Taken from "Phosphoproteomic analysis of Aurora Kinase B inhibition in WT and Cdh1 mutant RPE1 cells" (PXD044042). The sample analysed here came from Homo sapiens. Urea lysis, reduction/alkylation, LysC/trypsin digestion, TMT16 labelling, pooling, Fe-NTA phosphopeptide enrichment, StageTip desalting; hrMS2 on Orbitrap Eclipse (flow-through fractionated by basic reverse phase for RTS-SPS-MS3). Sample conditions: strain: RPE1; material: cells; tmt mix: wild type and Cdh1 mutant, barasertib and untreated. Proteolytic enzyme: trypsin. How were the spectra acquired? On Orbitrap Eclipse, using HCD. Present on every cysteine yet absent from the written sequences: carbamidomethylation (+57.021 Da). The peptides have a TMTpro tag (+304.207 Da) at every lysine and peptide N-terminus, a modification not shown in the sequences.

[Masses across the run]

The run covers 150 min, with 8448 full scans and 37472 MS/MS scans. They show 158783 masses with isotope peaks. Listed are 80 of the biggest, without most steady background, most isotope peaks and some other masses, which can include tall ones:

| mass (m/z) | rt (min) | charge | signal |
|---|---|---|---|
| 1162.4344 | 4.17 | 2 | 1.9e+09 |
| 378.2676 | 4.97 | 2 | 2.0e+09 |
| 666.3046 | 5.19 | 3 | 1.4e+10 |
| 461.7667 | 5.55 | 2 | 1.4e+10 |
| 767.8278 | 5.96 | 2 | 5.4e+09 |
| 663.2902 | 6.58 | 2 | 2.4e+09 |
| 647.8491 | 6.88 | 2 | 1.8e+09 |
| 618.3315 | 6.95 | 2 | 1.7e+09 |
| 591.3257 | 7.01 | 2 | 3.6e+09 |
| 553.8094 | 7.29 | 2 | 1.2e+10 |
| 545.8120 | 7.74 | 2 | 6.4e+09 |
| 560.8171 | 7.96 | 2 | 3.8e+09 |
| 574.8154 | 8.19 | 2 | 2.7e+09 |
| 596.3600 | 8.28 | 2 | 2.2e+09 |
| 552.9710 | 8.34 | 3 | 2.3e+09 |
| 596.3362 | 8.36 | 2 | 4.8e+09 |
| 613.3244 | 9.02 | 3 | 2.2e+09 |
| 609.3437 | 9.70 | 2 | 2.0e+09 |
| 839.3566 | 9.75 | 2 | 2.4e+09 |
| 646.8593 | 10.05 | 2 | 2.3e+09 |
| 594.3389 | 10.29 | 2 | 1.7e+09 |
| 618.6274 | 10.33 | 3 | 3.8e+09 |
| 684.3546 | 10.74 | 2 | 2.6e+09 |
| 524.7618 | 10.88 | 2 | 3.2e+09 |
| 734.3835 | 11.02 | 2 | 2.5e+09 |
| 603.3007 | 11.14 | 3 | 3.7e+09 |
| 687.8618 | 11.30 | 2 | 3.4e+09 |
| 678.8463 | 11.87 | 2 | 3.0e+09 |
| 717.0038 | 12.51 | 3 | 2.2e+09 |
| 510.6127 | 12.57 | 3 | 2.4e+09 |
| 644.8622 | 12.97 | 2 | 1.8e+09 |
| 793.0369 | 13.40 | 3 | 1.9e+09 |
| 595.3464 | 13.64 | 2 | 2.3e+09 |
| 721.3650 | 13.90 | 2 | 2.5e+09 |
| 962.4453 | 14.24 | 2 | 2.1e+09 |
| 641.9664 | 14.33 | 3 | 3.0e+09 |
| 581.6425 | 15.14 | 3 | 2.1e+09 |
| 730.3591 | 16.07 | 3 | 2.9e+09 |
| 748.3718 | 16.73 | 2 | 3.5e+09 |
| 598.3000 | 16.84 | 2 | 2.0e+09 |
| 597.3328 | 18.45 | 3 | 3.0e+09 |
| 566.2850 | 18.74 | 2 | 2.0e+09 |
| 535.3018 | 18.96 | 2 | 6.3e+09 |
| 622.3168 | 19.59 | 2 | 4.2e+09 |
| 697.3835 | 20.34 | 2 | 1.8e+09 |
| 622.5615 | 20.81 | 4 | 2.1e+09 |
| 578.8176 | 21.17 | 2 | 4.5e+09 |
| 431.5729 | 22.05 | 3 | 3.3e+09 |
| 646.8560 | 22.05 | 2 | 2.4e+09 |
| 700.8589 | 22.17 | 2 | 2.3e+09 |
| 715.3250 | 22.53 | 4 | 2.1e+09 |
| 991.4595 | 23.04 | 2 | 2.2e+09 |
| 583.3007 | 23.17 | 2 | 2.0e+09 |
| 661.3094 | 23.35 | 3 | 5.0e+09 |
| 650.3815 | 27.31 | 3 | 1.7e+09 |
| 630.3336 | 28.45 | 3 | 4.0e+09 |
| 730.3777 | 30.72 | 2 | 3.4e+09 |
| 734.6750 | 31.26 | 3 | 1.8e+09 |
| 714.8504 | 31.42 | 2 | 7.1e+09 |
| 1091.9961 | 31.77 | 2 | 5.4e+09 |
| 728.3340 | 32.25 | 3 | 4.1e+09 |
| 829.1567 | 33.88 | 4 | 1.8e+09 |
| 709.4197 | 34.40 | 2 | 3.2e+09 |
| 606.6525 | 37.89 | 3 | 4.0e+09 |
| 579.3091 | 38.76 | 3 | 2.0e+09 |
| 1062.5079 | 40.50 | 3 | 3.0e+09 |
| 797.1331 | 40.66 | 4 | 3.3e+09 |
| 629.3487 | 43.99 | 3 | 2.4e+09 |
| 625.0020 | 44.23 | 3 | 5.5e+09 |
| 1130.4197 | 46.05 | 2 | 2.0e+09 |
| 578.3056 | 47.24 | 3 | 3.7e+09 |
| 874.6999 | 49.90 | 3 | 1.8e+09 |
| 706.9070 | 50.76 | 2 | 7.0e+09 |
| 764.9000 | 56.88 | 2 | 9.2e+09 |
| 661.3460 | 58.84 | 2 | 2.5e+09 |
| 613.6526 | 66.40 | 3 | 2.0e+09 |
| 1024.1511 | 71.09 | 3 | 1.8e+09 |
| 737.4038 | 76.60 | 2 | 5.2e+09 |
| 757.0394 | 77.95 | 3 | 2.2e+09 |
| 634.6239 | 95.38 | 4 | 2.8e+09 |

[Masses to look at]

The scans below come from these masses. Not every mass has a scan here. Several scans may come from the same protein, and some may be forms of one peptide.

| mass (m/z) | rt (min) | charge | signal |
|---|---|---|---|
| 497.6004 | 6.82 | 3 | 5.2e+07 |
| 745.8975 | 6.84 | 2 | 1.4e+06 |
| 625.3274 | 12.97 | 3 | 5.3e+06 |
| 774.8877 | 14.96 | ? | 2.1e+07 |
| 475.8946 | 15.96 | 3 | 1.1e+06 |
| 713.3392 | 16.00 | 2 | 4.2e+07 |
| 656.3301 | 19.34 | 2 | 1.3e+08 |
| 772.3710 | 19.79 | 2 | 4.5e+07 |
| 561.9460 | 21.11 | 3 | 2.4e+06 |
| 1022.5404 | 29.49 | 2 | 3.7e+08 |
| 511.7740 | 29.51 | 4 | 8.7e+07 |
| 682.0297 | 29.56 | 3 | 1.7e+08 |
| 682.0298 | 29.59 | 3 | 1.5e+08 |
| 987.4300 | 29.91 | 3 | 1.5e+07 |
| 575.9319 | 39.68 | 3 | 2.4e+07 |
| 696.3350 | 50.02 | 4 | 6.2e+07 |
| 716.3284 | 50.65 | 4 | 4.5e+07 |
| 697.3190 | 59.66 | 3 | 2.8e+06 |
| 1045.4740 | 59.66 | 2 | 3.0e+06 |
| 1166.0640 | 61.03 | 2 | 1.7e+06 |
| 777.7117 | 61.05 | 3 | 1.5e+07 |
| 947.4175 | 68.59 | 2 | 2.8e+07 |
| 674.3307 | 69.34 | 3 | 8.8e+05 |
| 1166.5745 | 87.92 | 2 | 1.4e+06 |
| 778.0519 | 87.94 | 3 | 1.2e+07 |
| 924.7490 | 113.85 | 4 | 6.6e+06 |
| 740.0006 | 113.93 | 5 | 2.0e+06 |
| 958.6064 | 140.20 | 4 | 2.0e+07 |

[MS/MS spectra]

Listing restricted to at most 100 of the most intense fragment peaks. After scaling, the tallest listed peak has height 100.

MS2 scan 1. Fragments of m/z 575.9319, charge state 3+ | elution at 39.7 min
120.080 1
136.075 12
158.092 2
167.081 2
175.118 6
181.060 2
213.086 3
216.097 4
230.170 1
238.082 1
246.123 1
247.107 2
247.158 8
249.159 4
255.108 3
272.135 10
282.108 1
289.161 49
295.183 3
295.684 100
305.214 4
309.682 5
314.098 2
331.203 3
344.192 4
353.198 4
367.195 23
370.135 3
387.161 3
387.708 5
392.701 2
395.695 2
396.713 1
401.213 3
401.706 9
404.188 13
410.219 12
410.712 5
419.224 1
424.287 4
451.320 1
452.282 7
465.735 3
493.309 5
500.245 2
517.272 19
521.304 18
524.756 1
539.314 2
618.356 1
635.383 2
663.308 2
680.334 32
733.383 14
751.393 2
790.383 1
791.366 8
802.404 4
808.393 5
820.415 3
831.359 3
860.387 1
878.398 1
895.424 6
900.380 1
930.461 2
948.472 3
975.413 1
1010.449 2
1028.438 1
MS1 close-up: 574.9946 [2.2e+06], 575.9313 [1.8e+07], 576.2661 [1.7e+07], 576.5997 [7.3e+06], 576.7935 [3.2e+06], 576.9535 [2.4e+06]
ID: FS(ph)PDSQYIDNR
Confidence: very high, 99%
Peak identities: 120.080 F immonium, 136.075 Y immonium, 158.092 y1-17, 175.118 y1, 213.086 PD internal, 216.097 SQ internal, 272.135 y2-17, 289.161 y2, 305.214 intact tag, 387.161 y3-17, 395.695 y6-18^2, 404.188 y3, 424.287 a1, 452.282 b1, 500.245 y4-17, 517.272 y4, 521.304 b2-98, 618.356 b3-98, 663.308 y5-17, 680.334 y5, 733.383 b4-98, 790.383 y6-18, 791.366 y6-17, 808.393 y6, 820.415 b5-98, 831.359 b4, 878.398 y7-17, 895.424 y7, 900.380 b5-18, 948.472 b6-98, 1010.449 y8, 1028.438 b6-18

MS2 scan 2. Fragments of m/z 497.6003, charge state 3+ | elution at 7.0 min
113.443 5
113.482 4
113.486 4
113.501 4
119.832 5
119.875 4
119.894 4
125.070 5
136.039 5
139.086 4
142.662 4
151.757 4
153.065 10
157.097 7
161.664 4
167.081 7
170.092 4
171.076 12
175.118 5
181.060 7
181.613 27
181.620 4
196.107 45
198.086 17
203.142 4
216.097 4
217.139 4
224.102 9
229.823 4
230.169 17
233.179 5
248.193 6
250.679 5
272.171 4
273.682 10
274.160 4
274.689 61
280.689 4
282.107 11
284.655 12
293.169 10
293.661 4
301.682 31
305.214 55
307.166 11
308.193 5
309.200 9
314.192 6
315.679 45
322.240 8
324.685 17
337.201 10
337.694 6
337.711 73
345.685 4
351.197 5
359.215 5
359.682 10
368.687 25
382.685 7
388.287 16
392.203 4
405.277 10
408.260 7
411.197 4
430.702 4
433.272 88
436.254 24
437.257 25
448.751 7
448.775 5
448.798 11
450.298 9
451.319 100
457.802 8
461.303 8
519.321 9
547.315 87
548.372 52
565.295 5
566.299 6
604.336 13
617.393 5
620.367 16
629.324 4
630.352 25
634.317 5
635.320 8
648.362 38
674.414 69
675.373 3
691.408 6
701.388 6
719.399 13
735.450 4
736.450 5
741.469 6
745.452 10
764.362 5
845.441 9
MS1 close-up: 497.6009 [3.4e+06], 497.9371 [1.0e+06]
ID: QNTAGS(ph)PK
Confidence: very high, 99%
Peak identities: 198.086 NT-18 internal, 216.097 NT internal, 274.689 y2^2, 305.214 intact tag, 309.200 y3-98^2, 337.711 y4-98^2, 405.277 a1, 433.272 b1, 451.319 y1, 519.321 a2, 547.315 b2, 548.372 y2, 617.393 y3-98, 620.367 a3, 630.352 b3-18, 648.362 b3, 674.414 y4-98, 691.408 a4, 701.388 b4-18, 719.399 b4, 745.452 y5-98, 845.441 b6-98

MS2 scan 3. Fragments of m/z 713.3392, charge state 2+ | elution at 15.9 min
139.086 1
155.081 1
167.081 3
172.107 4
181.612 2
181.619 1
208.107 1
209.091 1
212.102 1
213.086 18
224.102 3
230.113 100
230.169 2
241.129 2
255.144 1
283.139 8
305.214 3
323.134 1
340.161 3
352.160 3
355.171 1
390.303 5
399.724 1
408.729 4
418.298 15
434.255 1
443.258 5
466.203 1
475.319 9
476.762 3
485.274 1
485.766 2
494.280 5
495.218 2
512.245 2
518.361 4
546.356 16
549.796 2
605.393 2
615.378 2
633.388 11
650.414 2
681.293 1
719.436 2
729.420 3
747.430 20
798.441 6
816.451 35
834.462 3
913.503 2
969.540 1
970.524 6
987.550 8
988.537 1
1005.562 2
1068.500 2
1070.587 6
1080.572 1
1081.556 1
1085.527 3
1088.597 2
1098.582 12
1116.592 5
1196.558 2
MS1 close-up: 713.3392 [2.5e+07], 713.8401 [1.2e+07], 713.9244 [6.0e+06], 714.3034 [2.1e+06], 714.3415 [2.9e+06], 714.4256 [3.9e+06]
ID: LGASNS(ph)PGQPN
Confidence: very high, 99%
Peak identities: 155.081 PG internal, 212.102 y2-18, 213.086 y2-17, 230.113 y2, 283.139 PGQ internal, 305.214 intact tag, 340.161 y3-18, 390.303 a1, 418.298 b1, 475.319 b2, 495.218 y5-17, 512.245 y5, 518.361 a3, 546.356 b3, 605.393 a4, 615.378 b4-18, 633.388 b4, 719.436 a5, 729.420 b5-18, 747.430 b5, 816.451 b6-98, 913.503 b7-98, 970.524 b8-98, 1068.500 b8, 1098.582 b9-98, 1196.558 b9

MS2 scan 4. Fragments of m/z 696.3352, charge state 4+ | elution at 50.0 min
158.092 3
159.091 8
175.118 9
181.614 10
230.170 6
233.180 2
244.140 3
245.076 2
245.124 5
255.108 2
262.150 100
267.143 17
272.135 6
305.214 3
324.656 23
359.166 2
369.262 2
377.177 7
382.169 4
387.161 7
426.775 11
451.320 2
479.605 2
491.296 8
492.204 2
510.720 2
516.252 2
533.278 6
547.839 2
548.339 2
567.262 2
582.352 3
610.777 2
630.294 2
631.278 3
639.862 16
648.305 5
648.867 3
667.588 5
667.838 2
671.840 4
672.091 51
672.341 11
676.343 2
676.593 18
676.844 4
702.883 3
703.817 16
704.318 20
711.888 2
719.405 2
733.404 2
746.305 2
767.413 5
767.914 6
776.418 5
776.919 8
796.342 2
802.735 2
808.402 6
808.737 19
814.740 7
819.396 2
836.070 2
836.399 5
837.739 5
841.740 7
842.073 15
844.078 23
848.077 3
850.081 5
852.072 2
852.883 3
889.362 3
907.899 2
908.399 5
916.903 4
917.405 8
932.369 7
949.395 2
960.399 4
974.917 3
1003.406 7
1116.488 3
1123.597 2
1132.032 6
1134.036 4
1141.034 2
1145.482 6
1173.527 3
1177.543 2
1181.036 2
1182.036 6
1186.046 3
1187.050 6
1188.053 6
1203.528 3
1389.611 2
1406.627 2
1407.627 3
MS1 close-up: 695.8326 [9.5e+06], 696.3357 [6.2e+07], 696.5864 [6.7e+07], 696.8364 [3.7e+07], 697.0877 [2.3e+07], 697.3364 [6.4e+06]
ID: KDELS(ph)DWSLAGEDDRDSR
Confidence: very high, 99%
Peak identities: 158.092 y1-17, 159.091 W immonium, 175.118 y1, 244.140 y2-18, 245.076 DE internal, 245.124 y2-17, 262.150 y2, 267.143 y4^2, 272.135 DR internal, 305.214 intact tag, 324.656 y5^2, 359.166 y3-18, 369.262 b1^2, 377.177 y3, 382.169 y6^2, 387.161 DDR internal, 426.775 b2^2, 491.296 b3^2, 510.720 y9^2, 516.252 y4-17, 533.278 y4, 547.839 b4^2, 548.339 b4^2+i, 567.262 y10^2, 582.352 b5-98^2, 610.777 y11^2, 630.294 y5-18, 631.278 y5-17, 639.862 b6-98^2, 648.305 y5, 671.840 precursor-98^4, 703.817 y12^2, 704.318 y12^2+i, 746.305 y6-17, 776.418 b8-98^2, 776.919 b8-98^2+i, 916.903 y16-98^2, 917.405 y16-98^2+i, 932.369 y8-17, 949.395 y8, 1003.406 y9-17, 1116.488 y10-17, 1203.528 y11-17, 1389.611 y12-17, 1406.627 y12, 1407.627 y12+i

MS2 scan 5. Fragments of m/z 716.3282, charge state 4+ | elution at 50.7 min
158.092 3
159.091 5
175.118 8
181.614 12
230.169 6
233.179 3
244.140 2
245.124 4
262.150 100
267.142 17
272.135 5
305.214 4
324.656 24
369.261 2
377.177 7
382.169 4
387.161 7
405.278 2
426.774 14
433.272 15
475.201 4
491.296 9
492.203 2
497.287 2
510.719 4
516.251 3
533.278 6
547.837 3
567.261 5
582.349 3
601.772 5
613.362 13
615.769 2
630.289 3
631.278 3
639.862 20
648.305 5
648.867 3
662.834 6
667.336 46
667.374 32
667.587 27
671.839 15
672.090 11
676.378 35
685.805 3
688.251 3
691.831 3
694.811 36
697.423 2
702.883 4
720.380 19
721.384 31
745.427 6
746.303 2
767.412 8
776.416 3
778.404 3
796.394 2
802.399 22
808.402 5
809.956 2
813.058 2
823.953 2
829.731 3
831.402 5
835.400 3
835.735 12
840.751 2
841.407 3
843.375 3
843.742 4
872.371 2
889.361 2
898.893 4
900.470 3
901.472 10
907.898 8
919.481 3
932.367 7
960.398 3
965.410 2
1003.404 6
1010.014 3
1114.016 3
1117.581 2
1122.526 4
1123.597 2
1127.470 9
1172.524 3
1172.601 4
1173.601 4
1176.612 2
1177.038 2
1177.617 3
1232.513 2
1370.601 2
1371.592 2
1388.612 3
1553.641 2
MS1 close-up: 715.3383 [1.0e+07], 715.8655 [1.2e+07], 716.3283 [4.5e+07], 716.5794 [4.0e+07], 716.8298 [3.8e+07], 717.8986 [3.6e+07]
Compared with scan 4, the neutral mass is about 79.97 Da heavier. Shared peaks include that scan's y3, y4, y4^2, y5, y5^2, y6^2, y9^2 and y10^2.
ID: KDELS(ph)DWS(ph)LAGEDDRDSR
Confidence: very high, 99%
Peak identities: 158.092 y1-17, 159.091 W immonium, 175.118 y1, 244.140 y2-18, 245.124 y2-17, 262.150 y2, 267.142 y4^2, 305.214 intact tag, 324.656 y5^2, 369.261 b1^2, 377.177 y3, 382.169 y6^2, 387.161 DDR internal, 426.774 b2^2, 475.201 y8^2, 491.296 b3^2, 510.719 y9^2, 516.251 y4-17, 533.278 y4, 547.837 b4^2, 567.261 y10^2, 582.349 b5-98^2, 601.772 y11-98^2, 630.289 y5-18, 631.278 y5-17, 639.862 b6-98^2, 648.305 y5, 691.831 precursor-98^4, 694.811 y12-98^2, 746.303 y6-17, 932.367 y8-17, 1003.404 y9-17, 1388.612 y12-98

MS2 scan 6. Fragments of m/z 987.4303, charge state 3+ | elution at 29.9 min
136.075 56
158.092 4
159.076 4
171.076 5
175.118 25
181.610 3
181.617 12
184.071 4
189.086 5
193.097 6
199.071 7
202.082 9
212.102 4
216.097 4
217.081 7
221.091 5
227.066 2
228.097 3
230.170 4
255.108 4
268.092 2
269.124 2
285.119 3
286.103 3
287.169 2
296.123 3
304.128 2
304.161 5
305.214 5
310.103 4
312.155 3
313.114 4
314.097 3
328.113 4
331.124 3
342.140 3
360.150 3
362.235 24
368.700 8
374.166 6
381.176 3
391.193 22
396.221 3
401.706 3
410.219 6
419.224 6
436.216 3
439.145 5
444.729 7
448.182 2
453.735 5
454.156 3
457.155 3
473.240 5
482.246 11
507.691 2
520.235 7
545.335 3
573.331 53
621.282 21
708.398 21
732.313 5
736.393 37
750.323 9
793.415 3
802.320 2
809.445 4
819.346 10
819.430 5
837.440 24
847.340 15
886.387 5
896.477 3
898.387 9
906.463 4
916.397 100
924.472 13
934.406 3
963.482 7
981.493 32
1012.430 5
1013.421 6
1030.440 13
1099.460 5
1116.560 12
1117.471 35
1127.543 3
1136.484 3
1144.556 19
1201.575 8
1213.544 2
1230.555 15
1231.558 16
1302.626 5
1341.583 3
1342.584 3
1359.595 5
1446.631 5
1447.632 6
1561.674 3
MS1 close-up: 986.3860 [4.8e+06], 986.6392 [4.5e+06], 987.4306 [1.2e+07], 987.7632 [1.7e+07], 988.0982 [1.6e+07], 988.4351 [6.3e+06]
ID: GPNYTSGYGTNSELSNPS(ph)ETESER
Confidence: very high, 99%
Peak identities: 136.075 Y immonium, 158.092 y1-17, 159.076 GT internal, 171.076 TS-18 internal, 175.118 y1, 184.071 NS-18 internal, 189.086 TS internal, 193.097 GY-28 internal, 199.071 SE-18 internal, 202.082 NS internal, 212.102 PN internal, 216.097 TN internal, 217.081 SE internal, 221.091 GY internal, 304.161 y2, 305.214 intact tag, 313.114 NSE-18 internal, 331.124 NSE internal, 360.150 GTNS internal, 362.235 b1, 374.166 y3-17, 391.193 y3, 507.691 y8^2, 520.235 y4, 545.335 a3, 573.331 b3, 621.282 y5, 708.398 a4, 732.313 y6-18, 736.393 b4, 750.323 y6, 809.445 a5, 819.346 y7-98, 819.430 b5-18, 837.440 b5, 896.477 a6, 906.463 b6-18, 916.397 y8-98, 924.472 b6, 963.482 b7-18, 981.493 b7, 1030.440 y9-98, 1116.560 a8, 1117.471 y10-98, 1144.556 b8, 1201.575 b9, 1230.555 y11-98, 1231.558 y11-98+i, 1302.626 b10, 1359.595 y12-98, 1446.631 y13-98, 1447.632 y13-98+i

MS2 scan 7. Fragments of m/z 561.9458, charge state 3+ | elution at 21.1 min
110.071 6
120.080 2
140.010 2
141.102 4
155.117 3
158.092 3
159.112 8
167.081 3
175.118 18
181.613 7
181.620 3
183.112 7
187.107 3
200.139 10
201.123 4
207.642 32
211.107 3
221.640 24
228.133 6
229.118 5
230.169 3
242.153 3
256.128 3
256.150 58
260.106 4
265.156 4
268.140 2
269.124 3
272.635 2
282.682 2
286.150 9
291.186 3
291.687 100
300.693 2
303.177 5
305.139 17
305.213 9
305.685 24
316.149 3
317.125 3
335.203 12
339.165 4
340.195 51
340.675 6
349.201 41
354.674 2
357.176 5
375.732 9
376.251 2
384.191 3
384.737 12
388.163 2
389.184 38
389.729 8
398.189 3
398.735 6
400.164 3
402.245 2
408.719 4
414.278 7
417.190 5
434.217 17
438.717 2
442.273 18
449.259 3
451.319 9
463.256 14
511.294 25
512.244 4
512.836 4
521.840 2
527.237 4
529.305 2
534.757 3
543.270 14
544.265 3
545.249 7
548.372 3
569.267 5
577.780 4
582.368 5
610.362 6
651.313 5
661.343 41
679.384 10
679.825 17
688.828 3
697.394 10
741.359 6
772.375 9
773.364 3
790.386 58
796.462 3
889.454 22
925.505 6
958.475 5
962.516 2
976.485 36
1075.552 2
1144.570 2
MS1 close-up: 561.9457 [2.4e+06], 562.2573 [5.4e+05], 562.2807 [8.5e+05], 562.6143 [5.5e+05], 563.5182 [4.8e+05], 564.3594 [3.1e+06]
ID: HS(ph)VSVEVQMQR
Confidence: very high, 99%
Peak identities: 110.071 H immonium, 158.092 y1-17, 159.112 VS-28 internal, 175.118 y1, 187.107 VS internal, 200.139 VQ-28 internal, 201.123 VE-28 internal, 211.107 VE-18 internal, 221.640 b1^2, 228.133 VQ internal, 229.118 VE internal, 256.150 b2-98^2, 260.106 QM internal, 286.150 y2-17, 303.177 y2, 305.139 b2^2, 305.213 intact tag, 305.685 b3-98^2, 316.149 SVE internal, 339.165 EVQ-18 internal, 349.201 b4-98^2, 354.674 b3^2, 357.176 EVQ internal, 388.163 QMQ internal, 389.184 b4-18^2, 398.189 b4^2, 398.735 b5-98^2, 414.278 a1, 417.190 y3-17, 434.217 y3, 438.717 b5-18^2, 442.273 b1, 463.256 b6-98^2, 511.294 b2-98, 512.244 b6^2, 544.265 y4-18, 545.249 y4-17, 610.362 b3-98, 661.343 y5, 697.394 b4-98, 772.375 y6-18, 773.364 y6-17, 790.386 y6, 796.462 b5-98, 889.454 y7, 925.505 b6-98, 958.475 y8-18, 976.485 y8, 1075.552 y9, 1144.570 y10-98

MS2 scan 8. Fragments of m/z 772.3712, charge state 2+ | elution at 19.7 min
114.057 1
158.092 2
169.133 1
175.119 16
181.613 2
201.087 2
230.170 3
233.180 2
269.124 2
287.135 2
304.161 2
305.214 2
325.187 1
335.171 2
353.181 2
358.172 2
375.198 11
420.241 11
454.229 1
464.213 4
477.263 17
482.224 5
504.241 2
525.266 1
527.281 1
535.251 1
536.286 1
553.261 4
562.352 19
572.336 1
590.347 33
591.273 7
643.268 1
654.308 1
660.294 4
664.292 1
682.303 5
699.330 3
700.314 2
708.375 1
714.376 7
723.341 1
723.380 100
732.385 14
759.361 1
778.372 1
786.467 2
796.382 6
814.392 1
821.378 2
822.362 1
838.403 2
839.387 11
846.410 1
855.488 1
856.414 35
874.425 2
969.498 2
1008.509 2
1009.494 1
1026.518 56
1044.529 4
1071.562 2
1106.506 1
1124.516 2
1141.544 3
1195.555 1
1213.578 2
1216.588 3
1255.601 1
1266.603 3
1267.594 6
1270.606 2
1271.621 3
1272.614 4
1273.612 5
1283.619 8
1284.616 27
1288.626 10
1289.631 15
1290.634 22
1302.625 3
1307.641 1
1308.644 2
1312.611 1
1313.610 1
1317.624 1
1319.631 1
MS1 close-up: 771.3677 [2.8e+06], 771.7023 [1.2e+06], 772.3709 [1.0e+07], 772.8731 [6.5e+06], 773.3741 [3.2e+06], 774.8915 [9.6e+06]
ID: DGIPVS(ph)SEAER
Confidence: very high, 99%
Peak identities: 158.092 y1-17, 175.119 y1, 201.087 EA internal, 287.135 y2-17, 304.161 y2, 305.214 intact tag, 358.172 y3-17, 375.198 y3, 420.241 b1, 477.263 b2, 504.241 y4, 562.352 a3, 572.336 b3-18, 590.347 b3, 591.273 y5, 660.294 y6-98, 723.380 precursor-98^2, 759.361 y7-98, 786.467 b5, 855.488 b6-98, 856.414 y8-98, 969.498 y9-98, 1026.518 y10-98, 1071.562 b8-98

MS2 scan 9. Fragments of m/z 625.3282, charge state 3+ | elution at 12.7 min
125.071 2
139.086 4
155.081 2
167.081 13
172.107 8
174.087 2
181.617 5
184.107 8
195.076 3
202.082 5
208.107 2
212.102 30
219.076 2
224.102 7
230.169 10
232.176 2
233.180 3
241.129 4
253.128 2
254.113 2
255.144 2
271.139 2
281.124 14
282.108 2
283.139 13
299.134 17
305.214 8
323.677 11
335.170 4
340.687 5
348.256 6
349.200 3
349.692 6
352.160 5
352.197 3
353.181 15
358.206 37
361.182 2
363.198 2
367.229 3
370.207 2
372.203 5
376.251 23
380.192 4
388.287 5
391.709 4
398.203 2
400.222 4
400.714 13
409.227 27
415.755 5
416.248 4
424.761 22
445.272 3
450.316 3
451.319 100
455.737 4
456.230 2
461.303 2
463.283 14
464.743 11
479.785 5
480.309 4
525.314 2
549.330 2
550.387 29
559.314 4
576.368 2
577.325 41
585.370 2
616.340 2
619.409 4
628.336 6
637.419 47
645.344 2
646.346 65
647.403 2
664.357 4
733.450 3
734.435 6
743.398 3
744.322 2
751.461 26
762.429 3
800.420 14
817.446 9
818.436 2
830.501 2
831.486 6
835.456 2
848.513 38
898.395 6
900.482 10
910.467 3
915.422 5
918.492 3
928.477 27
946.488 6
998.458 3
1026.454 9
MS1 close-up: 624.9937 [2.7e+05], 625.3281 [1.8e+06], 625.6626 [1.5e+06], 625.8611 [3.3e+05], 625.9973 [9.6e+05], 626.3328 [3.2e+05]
ID: ASNS(ph)PGQPNSVK
Confidence: very high, 99%
Peak identities: 155.081 PG internal, 174.087 SN-28 internal, 184.107 PN-28 internal, 202.082 SN internal, 212.102 PN internal, 281.124 PNS-18 internal, 283.139 PGQ internal, 299.134 PNS internal, 305.214 intact tag, 348.256 a1, 367.229 y4-18^2, 376.251 b1, 380.192 PGQP internal, 398.203 PNSV internal, 415.755 y5-18^2, 416.248 y5-17^2, 424.761 y5^2, 445.272 b2-18, 451.319 y1, 463.283 b2, 479.785 y6-18^2, 549.330 a3, 550.387 y2, 559.314 b3-18, 577.325 b3, 619.409 y3-18, 637.419 y3, 646.346 b4-98, 733.450 y4-18, 734.435 y4-17, 743.398 b5-98, 744.322 b4, 751.461 y4, 800.420 b6-98, 830.501 y5-18, 831.486 y5-17, 848.513 y5, 898.395 b6, 928.477 b7-98, 998.458 a7, 1026.454 b7

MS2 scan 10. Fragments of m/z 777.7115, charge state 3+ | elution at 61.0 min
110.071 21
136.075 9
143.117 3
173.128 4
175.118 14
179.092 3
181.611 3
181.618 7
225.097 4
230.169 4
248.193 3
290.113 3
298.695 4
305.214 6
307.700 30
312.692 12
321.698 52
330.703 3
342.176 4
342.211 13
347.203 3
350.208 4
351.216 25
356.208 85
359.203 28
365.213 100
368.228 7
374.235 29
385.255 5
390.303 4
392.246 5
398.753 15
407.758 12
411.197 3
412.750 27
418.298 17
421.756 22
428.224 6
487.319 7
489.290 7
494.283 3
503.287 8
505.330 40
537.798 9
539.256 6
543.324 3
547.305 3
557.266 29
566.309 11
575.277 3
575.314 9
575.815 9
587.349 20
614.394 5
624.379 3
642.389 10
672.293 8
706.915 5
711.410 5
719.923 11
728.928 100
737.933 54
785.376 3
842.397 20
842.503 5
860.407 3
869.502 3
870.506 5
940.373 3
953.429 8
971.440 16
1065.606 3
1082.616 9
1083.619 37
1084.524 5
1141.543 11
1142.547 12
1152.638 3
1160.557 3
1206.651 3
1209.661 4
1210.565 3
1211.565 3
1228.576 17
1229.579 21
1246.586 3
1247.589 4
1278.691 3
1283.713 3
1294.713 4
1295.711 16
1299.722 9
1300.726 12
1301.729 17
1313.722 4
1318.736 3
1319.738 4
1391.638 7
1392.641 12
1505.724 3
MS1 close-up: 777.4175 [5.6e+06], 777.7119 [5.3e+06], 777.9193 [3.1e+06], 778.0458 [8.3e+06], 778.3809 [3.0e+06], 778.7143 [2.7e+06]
ID: ISHSLYSGIEGLDES(ph)PSR
Confidence: very high, 99%
Peak identities: 110.071 H immonium, 136.075 Y immonium, 175.118 y1, 225.097 SH internal, 305.214 intact tag, 312.692 b3-18^2, 321.698 b3^2, 342.176 y3-17, 356.208 b4-18^2, 359.203 y3, 365.213 b4^2, 390.303 a1, 412.750 b5-18^2, 418.298 b1, 421.756 b5^2, 428.224 y4-98, 487.319 b2-18, 494.283 b6-18^2, 503.287 b6^2, 505.330 b2, 537.798 b7-18^2, 557.266 y5-98, 566.309 b8-18^2, 575.314 b8^2, 575.815 b8^2+i, 614.394 a3, 624.379 b3-18, 642.389 b3, 672.293 y6-98, 711.410 b4-18, 785.376 y7-98, 842.397 y8-98, 842.503 b5, 940.373 y8, 971.440 y9-98, 1084.524 y10-98, 1141.543 y11-98, 1142.547 y11-98+i, 1228.576 y12-98, 1229.579 y12-98+i, 1391.638 y13-98

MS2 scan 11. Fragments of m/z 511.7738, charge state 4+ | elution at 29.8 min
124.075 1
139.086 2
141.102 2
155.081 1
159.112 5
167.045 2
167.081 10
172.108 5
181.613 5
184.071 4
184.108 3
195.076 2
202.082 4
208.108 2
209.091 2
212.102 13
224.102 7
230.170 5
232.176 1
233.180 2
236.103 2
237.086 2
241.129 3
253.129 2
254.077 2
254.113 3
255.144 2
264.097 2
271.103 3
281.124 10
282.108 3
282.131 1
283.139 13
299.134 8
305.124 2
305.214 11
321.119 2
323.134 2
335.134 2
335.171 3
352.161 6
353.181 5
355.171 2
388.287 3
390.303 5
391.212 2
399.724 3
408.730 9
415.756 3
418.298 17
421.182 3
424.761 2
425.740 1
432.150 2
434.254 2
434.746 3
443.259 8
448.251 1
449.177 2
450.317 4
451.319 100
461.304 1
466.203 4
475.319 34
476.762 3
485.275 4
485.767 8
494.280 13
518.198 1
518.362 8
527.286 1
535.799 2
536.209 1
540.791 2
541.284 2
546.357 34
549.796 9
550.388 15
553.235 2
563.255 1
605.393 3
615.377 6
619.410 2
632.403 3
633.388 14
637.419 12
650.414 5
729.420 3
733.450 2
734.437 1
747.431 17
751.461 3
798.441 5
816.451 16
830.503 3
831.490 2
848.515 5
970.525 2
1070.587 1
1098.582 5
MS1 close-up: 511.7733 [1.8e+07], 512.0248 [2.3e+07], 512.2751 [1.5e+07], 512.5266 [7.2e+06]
Relative to scan 9, the neutral mass is about 170.10 Da heavier. Recurring here: that scan's y1, y2, y3, y4, y5 and y5^2. Shifted by that mass: that scan's b1 to 546.357 (b3 here), b2 to 633.388 (b4 here), b3 to 747.431 (b5 here).
ID: LGASNS(ph)PGQPNSVK
Confidence: very high, 99%
Peak identities: 155.081 PG internal, 184.071 SN-18 internal, 184.108 PN-28 internal, 202.082 SN internal, 212.102 PN internal, 281.124 PNS-18 internal, 283.139 PGQ internal, 299.134 PNS internal, 305.214 intact tag, 390.303 a1, 415.756 y5-18^2, 418.298 b1, 424.761 y5^2, 451.319 y1, 475.319 b2, 518.362 a3, 546.357 b3, 550.388 y2, 605.393 a4, 615.377 b4-18, 619.410 y3-18, 633.388 b4, 637.419 y3, 729.420 b5-18, 733.450 y4-18, 734.437 y4-17, 747.431 b5, 751.461 y4, 816.451 b6-98, 830.503 y5-18, 831.490 y5-17, 848.515 y5, 970.525 b8-98, 1098.582 b9-98

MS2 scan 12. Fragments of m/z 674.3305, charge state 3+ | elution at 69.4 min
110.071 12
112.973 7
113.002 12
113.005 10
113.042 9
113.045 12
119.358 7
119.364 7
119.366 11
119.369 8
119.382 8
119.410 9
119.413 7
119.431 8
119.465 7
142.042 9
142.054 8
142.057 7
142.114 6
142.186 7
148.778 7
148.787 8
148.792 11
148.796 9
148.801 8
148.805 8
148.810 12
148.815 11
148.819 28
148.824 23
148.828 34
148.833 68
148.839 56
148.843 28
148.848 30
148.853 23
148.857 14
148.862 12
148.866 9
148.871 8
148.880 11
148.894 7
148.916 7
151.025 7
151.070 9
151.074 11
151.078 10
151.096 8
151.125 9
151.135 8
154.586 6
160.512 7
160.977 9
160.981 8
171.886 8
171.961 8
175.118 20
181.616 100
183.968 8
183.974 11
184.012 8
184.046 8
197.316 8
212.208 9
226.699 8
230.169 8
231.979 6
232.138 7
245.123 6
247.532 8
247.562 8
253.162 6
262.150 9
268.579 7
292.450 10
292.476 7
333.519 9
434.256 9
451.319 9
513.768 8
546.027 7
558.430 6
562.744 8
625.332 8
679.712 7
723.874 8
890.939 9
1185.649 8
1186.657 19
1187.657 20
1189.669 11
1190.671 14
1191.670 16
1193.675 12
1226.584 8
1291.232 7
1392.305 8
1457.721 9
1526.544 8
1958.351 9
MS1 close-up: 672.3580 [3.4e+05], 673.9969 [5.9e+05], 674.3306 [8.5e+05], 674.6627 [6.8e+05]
ID: no confident match

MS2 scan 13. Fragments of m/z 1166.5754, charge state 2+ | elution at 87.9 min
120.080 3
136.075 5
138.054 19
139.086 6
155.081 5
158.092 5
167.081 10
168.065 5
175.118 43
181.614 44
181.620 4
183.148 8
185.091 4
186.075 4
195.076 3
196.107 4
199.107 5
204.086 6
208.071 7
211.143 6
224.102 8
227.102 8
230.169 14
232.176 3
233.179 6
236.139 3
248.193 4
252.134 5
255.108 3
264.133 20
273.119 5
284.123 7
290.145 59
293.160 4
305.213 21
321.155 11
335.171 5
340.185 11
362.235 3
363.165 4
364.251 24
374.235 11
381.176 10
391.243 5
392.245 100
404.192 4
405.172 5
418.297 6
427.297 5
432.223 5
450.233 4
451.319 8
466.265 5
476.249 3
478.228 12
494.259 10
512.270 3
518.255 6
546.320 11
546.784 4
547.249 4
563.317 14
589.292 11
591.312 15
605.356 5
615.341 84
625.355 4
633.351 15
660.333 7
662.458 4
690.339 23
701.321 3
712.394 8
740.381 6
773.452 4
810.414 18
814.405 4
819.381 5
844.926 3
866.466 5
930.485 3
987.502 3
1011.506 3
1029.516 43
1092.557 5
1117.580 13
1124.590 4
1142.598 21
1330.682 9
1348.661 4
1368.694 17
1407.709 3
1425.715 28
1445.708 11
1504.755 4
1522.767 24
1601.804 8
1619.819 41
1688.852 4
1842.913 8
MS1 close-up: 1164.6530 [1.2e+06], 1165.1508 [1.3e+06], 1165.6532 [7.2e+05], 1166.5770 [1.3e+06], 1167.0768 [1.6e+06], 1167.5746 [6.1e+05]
ID: SPGS(ph)PPGPELPIETALDDR
Confidence: very high, 99%
Peak identities: 155.081 PG internal, 158.092 y1-17, 175.118 y1, 183.148 LP-28 internal, 199.107 PE-28 internal, 211.143 LP internal, 227.102 PE internal, 252.134 PPG internal, 273.119 y2-17, 284.123 GPE internal, 290.145 y2, 305.213 intact tag, 340.185 PEL internal, 364.251 a1, 381.176 PGPE internal, 392.245 b1, 405.172 y3, 478.228 PPGPE internal, 494.259 PGPEL internal, 512.270 PIETA internal, 518.255 y4, 546.320 b3, 589.292 y5, 591.312 PPGPEL internal, 615.341 b4-98, 625.355 PIETAL internal, 690.339 y6, 712.394 b5-98, 810.414 y15^2, 819.381 y7, 844.926 y16-98^2, 866.466 b7-98, 1011.506 y9-18, 1029.516 y9, 1092.557 b9-98, 1117.580 precursor-98^2, 1124.590 y10-18, 1142.598 y10, 1368.694 y12, 1407.709 y13-18, 1425.715 y13, 1504.755 y14-18, 1522.767 y14, 1601.804 y15-18, 1619.819 y15, 1688.852 y16-98, 1842.913 y18-98

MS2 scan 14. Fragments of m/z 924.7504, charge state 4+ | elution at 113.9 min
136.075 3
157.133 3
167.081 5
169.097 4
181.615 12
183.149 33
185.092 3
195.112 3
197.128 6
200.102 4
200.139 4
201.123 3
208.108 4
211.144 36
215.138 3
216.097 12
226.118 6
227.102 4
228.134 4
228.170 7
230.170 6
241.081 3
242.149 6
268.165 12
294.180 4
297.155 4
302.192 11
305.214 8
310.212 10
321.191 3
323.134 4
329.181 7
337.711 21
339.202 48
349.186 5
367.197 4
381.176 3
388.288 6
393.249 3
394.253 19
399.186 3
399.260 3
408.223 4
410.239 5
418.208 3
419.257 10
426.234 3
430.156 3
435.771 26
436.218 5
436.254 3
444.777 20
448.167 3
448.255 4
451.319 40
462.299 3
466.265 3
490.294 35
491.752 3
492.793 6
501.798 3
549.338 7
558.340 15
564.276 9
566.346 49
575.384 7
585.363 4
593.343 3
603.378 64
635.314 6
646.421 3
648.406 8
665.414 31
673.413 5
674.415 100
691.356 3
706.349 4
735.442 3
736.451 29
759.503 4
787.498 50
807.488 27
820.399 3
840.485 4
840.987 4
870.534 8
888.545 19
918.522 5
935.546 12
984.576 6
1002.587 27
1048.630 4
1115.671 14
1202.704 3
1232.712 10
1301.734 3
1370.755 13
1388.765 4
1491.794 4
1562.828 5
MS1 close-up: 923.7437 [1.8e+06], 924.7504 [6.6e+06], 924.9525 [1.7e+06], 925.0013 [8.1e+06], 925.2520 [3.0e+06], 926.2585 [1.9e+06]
ID: NAIAITNISSSDAPLQPLVSS(ph)PSLQAAVDK
Confidence: high, 85%
Competing matches: NAIAITNISSSDAPLQPLVS(ph)SPSLQAAVDK [very low, 15%]
Peak identities (first sequence): 167.081 PS-18 internal, 169.097 AP internal, 183.149 PL-28 internal, 185.092 PS internal, 197.128 IT-18 internal, 200.102 QA internal, 200.139 NI-28 internal, 201.123 IS internal, 211.144 PL internal, 215.138 IT internal, 216.097 TN internal, 226.118 QP internal, 228.134 NI internal, 242.149 LQ internal, 305.214 intact tag, 310.212 PLV internal, 329.181 ITN internal, 339.202 PLQ internal, 399.260 IAIT internal, 410.239 APLQ internal, 419.257 b1, 426.234 PSLQ internal, 436.254 PLQP internal, 451.319 y1, 462.299 a2, 490.294 b2, 549.338 PLQPL internal, 566.346 y2, 575.384 a3, 585.363 b3-18, 603.378 b3, 646.421 a4, 648.406 PLQPLV internal, 665.414 y3, 674.415 b4, 691.356 y10-18^2, 736.451 y4, 759.503 a5, 787.498 b5, 807.488 y5, 870.534 b6-18, 888.545 b6, 918.522 y6-17, 935.546 y6, 984.576 b7-18, 1002.587 b7, 1048.630 y7, 1115.671 b8, 1202.704 b9, 1232.712 y9, 1301.734 y10-98, 1388.765 y11-98, 1491.794 b12, 1562.828 b13

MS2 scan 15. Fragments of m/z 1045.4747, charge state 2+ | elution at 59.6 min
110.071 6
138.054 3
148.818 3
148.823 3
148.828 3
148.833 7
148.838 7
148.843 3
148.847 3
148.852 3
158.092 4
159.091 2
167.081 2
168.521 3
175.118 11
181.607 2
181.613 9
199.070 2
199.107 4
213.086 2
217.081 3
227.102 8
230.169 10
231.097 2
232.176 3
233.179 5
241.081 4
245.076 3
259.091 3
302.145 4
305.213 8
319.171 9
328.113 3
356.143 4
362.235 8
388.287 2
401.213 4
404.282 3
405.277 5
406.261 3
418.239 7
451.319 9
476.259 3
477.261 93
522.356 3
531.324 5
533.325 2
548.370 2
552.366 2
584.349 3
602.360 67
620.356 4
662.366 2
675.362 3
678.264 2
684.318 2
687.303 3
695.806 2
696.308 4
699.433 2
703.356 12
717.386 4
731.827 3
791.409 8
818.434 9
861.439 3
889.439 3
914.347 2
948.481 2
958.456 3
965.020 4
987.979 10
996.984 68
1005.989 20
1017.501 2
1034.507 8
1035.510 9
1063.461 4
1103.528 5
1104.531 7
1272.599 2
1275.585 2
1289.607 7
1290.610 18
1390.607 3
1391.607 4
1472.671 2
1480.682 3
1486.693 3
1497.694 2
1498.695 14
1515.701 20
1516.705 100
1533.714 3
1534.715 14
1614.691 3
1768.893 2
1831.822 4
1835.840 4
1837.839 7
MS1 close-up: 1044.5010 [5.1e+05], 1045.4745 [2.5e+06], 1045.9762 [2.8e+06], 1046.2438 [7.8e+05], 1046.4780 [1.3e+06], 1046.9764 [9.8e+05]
ID: GDPEWS(ph)SETDALVGSR
Confidence: very high, 98%
Peak identities: 158.092 y1-17, 159.091 W immonium, 175.118 y1, 302.145 y3-17, 305.213 intact tag, 319.171 y3, 362.235 b1, 401.213 y4-17, 418.239 y4, 477.261 b2, 531.324 y5, 584.349 y6-18, 602.360 y6, 675.362 a4, 703.356 b4, 717.386 y7, 818.434 y8, 861.439 a5, 889.439 b5, 958.456 b6-98, 1034.507 y10, 1035.510 y10+i, 1103.528 y11-98, 1275.585 b9-98, 1289.607 y12-98, 1390.607 b10-98, 1391.607 b10-98+i, 1515.701 y14-98

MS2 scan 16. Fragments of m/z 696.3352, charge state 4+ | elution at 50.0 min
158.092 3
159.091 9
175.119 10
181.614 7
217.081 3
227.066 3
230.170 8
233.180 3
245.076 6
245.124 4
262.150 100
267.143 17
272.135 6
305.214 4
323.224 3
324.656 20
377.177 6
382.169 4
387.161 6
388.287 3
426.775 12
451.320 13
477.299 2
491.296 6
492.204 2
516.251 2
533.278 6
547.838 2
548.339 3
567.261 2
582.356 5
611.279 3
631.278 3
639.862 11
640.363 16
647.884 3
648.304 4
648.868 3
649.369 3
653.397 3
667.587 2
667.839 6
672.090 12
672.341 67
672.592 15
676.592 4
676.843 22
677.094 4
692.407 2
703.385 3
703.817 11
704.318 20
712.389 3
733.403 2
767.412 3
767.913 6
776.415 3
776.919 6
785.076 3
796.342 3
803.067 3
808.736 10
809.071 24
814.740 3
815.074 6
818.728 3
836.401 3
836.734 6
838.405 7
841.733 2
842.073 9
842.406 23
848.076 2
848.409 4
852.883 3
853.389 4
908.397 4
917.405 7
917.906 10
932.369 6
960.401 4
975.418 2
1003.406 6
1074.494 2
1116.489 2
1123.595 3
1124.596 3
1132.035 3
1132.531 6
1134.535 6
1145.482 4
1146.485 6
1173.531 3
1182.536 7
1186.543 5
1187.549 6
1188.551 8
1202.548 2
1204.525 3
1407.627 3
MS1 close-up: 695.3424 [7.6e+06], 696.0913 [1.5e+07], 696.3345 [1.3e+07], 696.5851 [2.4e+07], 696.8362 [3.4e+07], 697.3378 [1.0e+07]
The same precursor as scan 4 and at about the same time. Shared peaks include scan 4's y3, y4, y4^2, y5, y5^2, y6^2, y10^2 and y12^2.
ID: KDELS(ph)DWSLAGEDDRDSR
Confidence: very high, 98%
Peak identities: 158.092 y1-17, 159.091 W immonium, 175.119 y1, 245.124 y2-17, 262.150 y2, 267.143 y4^2, 305.214 intact tag, 324.656 y5^2, 377.177 y3, 382.169 y6^2, 387.161 DDR internal, 426.775 b2^2, 491.296 b3^2, 516.251 y4-17, 533.278 y4, 547.838 b4^2, 567.261 y10^2, 631.278 y5-17, 639.862 b6-98^2, 640.363 b6-98^2+i, 648.304 y5, 703.817 y12^2, 776.415 b8-98^2, 932.369 y8-17, 1003.406 y9-17, 1116.489 y10-17, 1202.548 y11-18

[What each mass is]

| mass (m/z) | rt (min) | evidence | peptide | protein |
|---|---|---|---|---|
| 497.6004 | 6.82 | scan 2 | QNTAGS(ph)PK | PARD3 |
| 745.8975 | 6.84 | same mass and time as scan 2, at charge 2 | QNTAGS(ph)PK | PARD3 |
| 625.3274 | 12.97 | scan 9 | ASNS(ph)PGQPNSVK | RBM25 |
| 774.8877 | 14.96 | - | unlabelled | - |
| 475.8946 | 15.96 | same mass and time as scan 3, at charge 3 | LGASNS(ph)PGQPN | RBM25 |
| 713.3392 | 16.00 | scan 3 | LGASNS(ph)PGQPN | RBM25 |
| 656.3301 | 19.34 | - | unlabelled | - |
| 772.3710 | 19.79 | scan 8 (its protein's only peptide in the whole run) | DGIPVS(ph)SEAER | ERGIC3 (rests on one peptide) |
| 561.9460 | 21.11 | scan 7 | HS(ph)VSVEVQMQR | PARD3 |
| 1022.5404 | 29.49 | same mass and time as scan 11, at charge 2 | LGASNS(ph)PGQPNSVK | RBM25 |
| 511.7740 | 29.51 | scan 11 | LGASNS(ph)PGQPNSVK | RBM25 |
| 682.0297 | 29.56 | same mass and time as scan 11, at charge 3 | LGASNS(ph)PGQPNSVK | RBM25 |
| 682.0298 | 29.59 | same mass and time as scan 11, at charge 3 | LGASNS(ph)PGQPNSVK | RBM25 |
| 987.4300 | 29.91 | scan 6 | GPNYTSGYGTNSELSNPS(ph)ETESER | FXR1 |
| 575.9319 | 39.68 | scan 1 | FS(ph)PDSQYIDNR | PARD3 |
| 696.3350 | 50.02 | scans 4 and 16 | KDELS(ph)DWSLAGEDDRDSR | FXR1 |
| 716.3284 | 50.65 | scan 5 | KDELS(ph)DWS(ph)LAGEDDRDSR | FXR1 |
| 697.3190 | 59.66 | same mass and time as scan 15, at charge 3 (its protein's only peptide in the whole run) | GDPEWS(ph)SETDALVGSR | TMEM179B (rests on one peptide) |
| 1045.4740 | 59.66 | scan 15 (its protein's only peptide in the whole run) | GDPEWS(ph)SETDALVGSR | TMEM179B (rests on one peptide) |
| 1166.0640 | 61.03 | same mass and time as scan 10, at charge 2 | ISHSLYSGIEGLDES(ph)PSR | PARD3 |
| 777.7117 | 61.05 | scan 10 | ISHSLYSGIEGLDES(ph)PSR | PARD3 |
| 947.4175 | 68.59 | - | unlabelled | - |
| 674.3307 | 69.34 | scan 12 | unlabelled | - |
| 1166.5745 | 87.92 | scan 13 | SPGS(ph)PPGPELPIETALDDR | PARD3 |
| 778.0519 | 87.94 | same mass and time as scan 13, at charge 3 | SPGS(ph)PPGPELPIETALDDR | PARD3 |
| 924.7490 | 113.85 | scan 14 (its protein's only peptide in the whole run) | NAIAITNISSSDAPLQPLVSS(ph)PSLQAAVDK (site uncertain) | SMAP1 (rests on one peptide) |
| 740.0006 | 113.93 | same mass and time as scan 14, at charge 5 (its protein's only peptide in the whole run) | NAIAITNISSSDAPLQPLVSS(ph)PSLQAAVDK (site uncertain) | SMAP1 (rests on one peptide) |
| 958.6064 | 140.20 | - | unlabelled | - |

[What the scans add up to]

- Scans 1, 2, 7, 10 and 13: 5 peptides of Partitioning defective 3 homolog (PARD3, Q8TEW0). These scans cover residues 182-189, 382-392, 692-710, 714-731 and 1195-1205 of its 1356 residues.
- Scans 3, 9 and 11: 3 peptides of RNA-binding protein 25 (RBM25, P49756). These scans cover residues 672-685 of its 843 residues.
- Scans 4, 5, 6 and 16: 2 peptides of RNA-binding protein FXR1 (FXR1, P51114). These scans cover residues 392-433 of its 621 residues.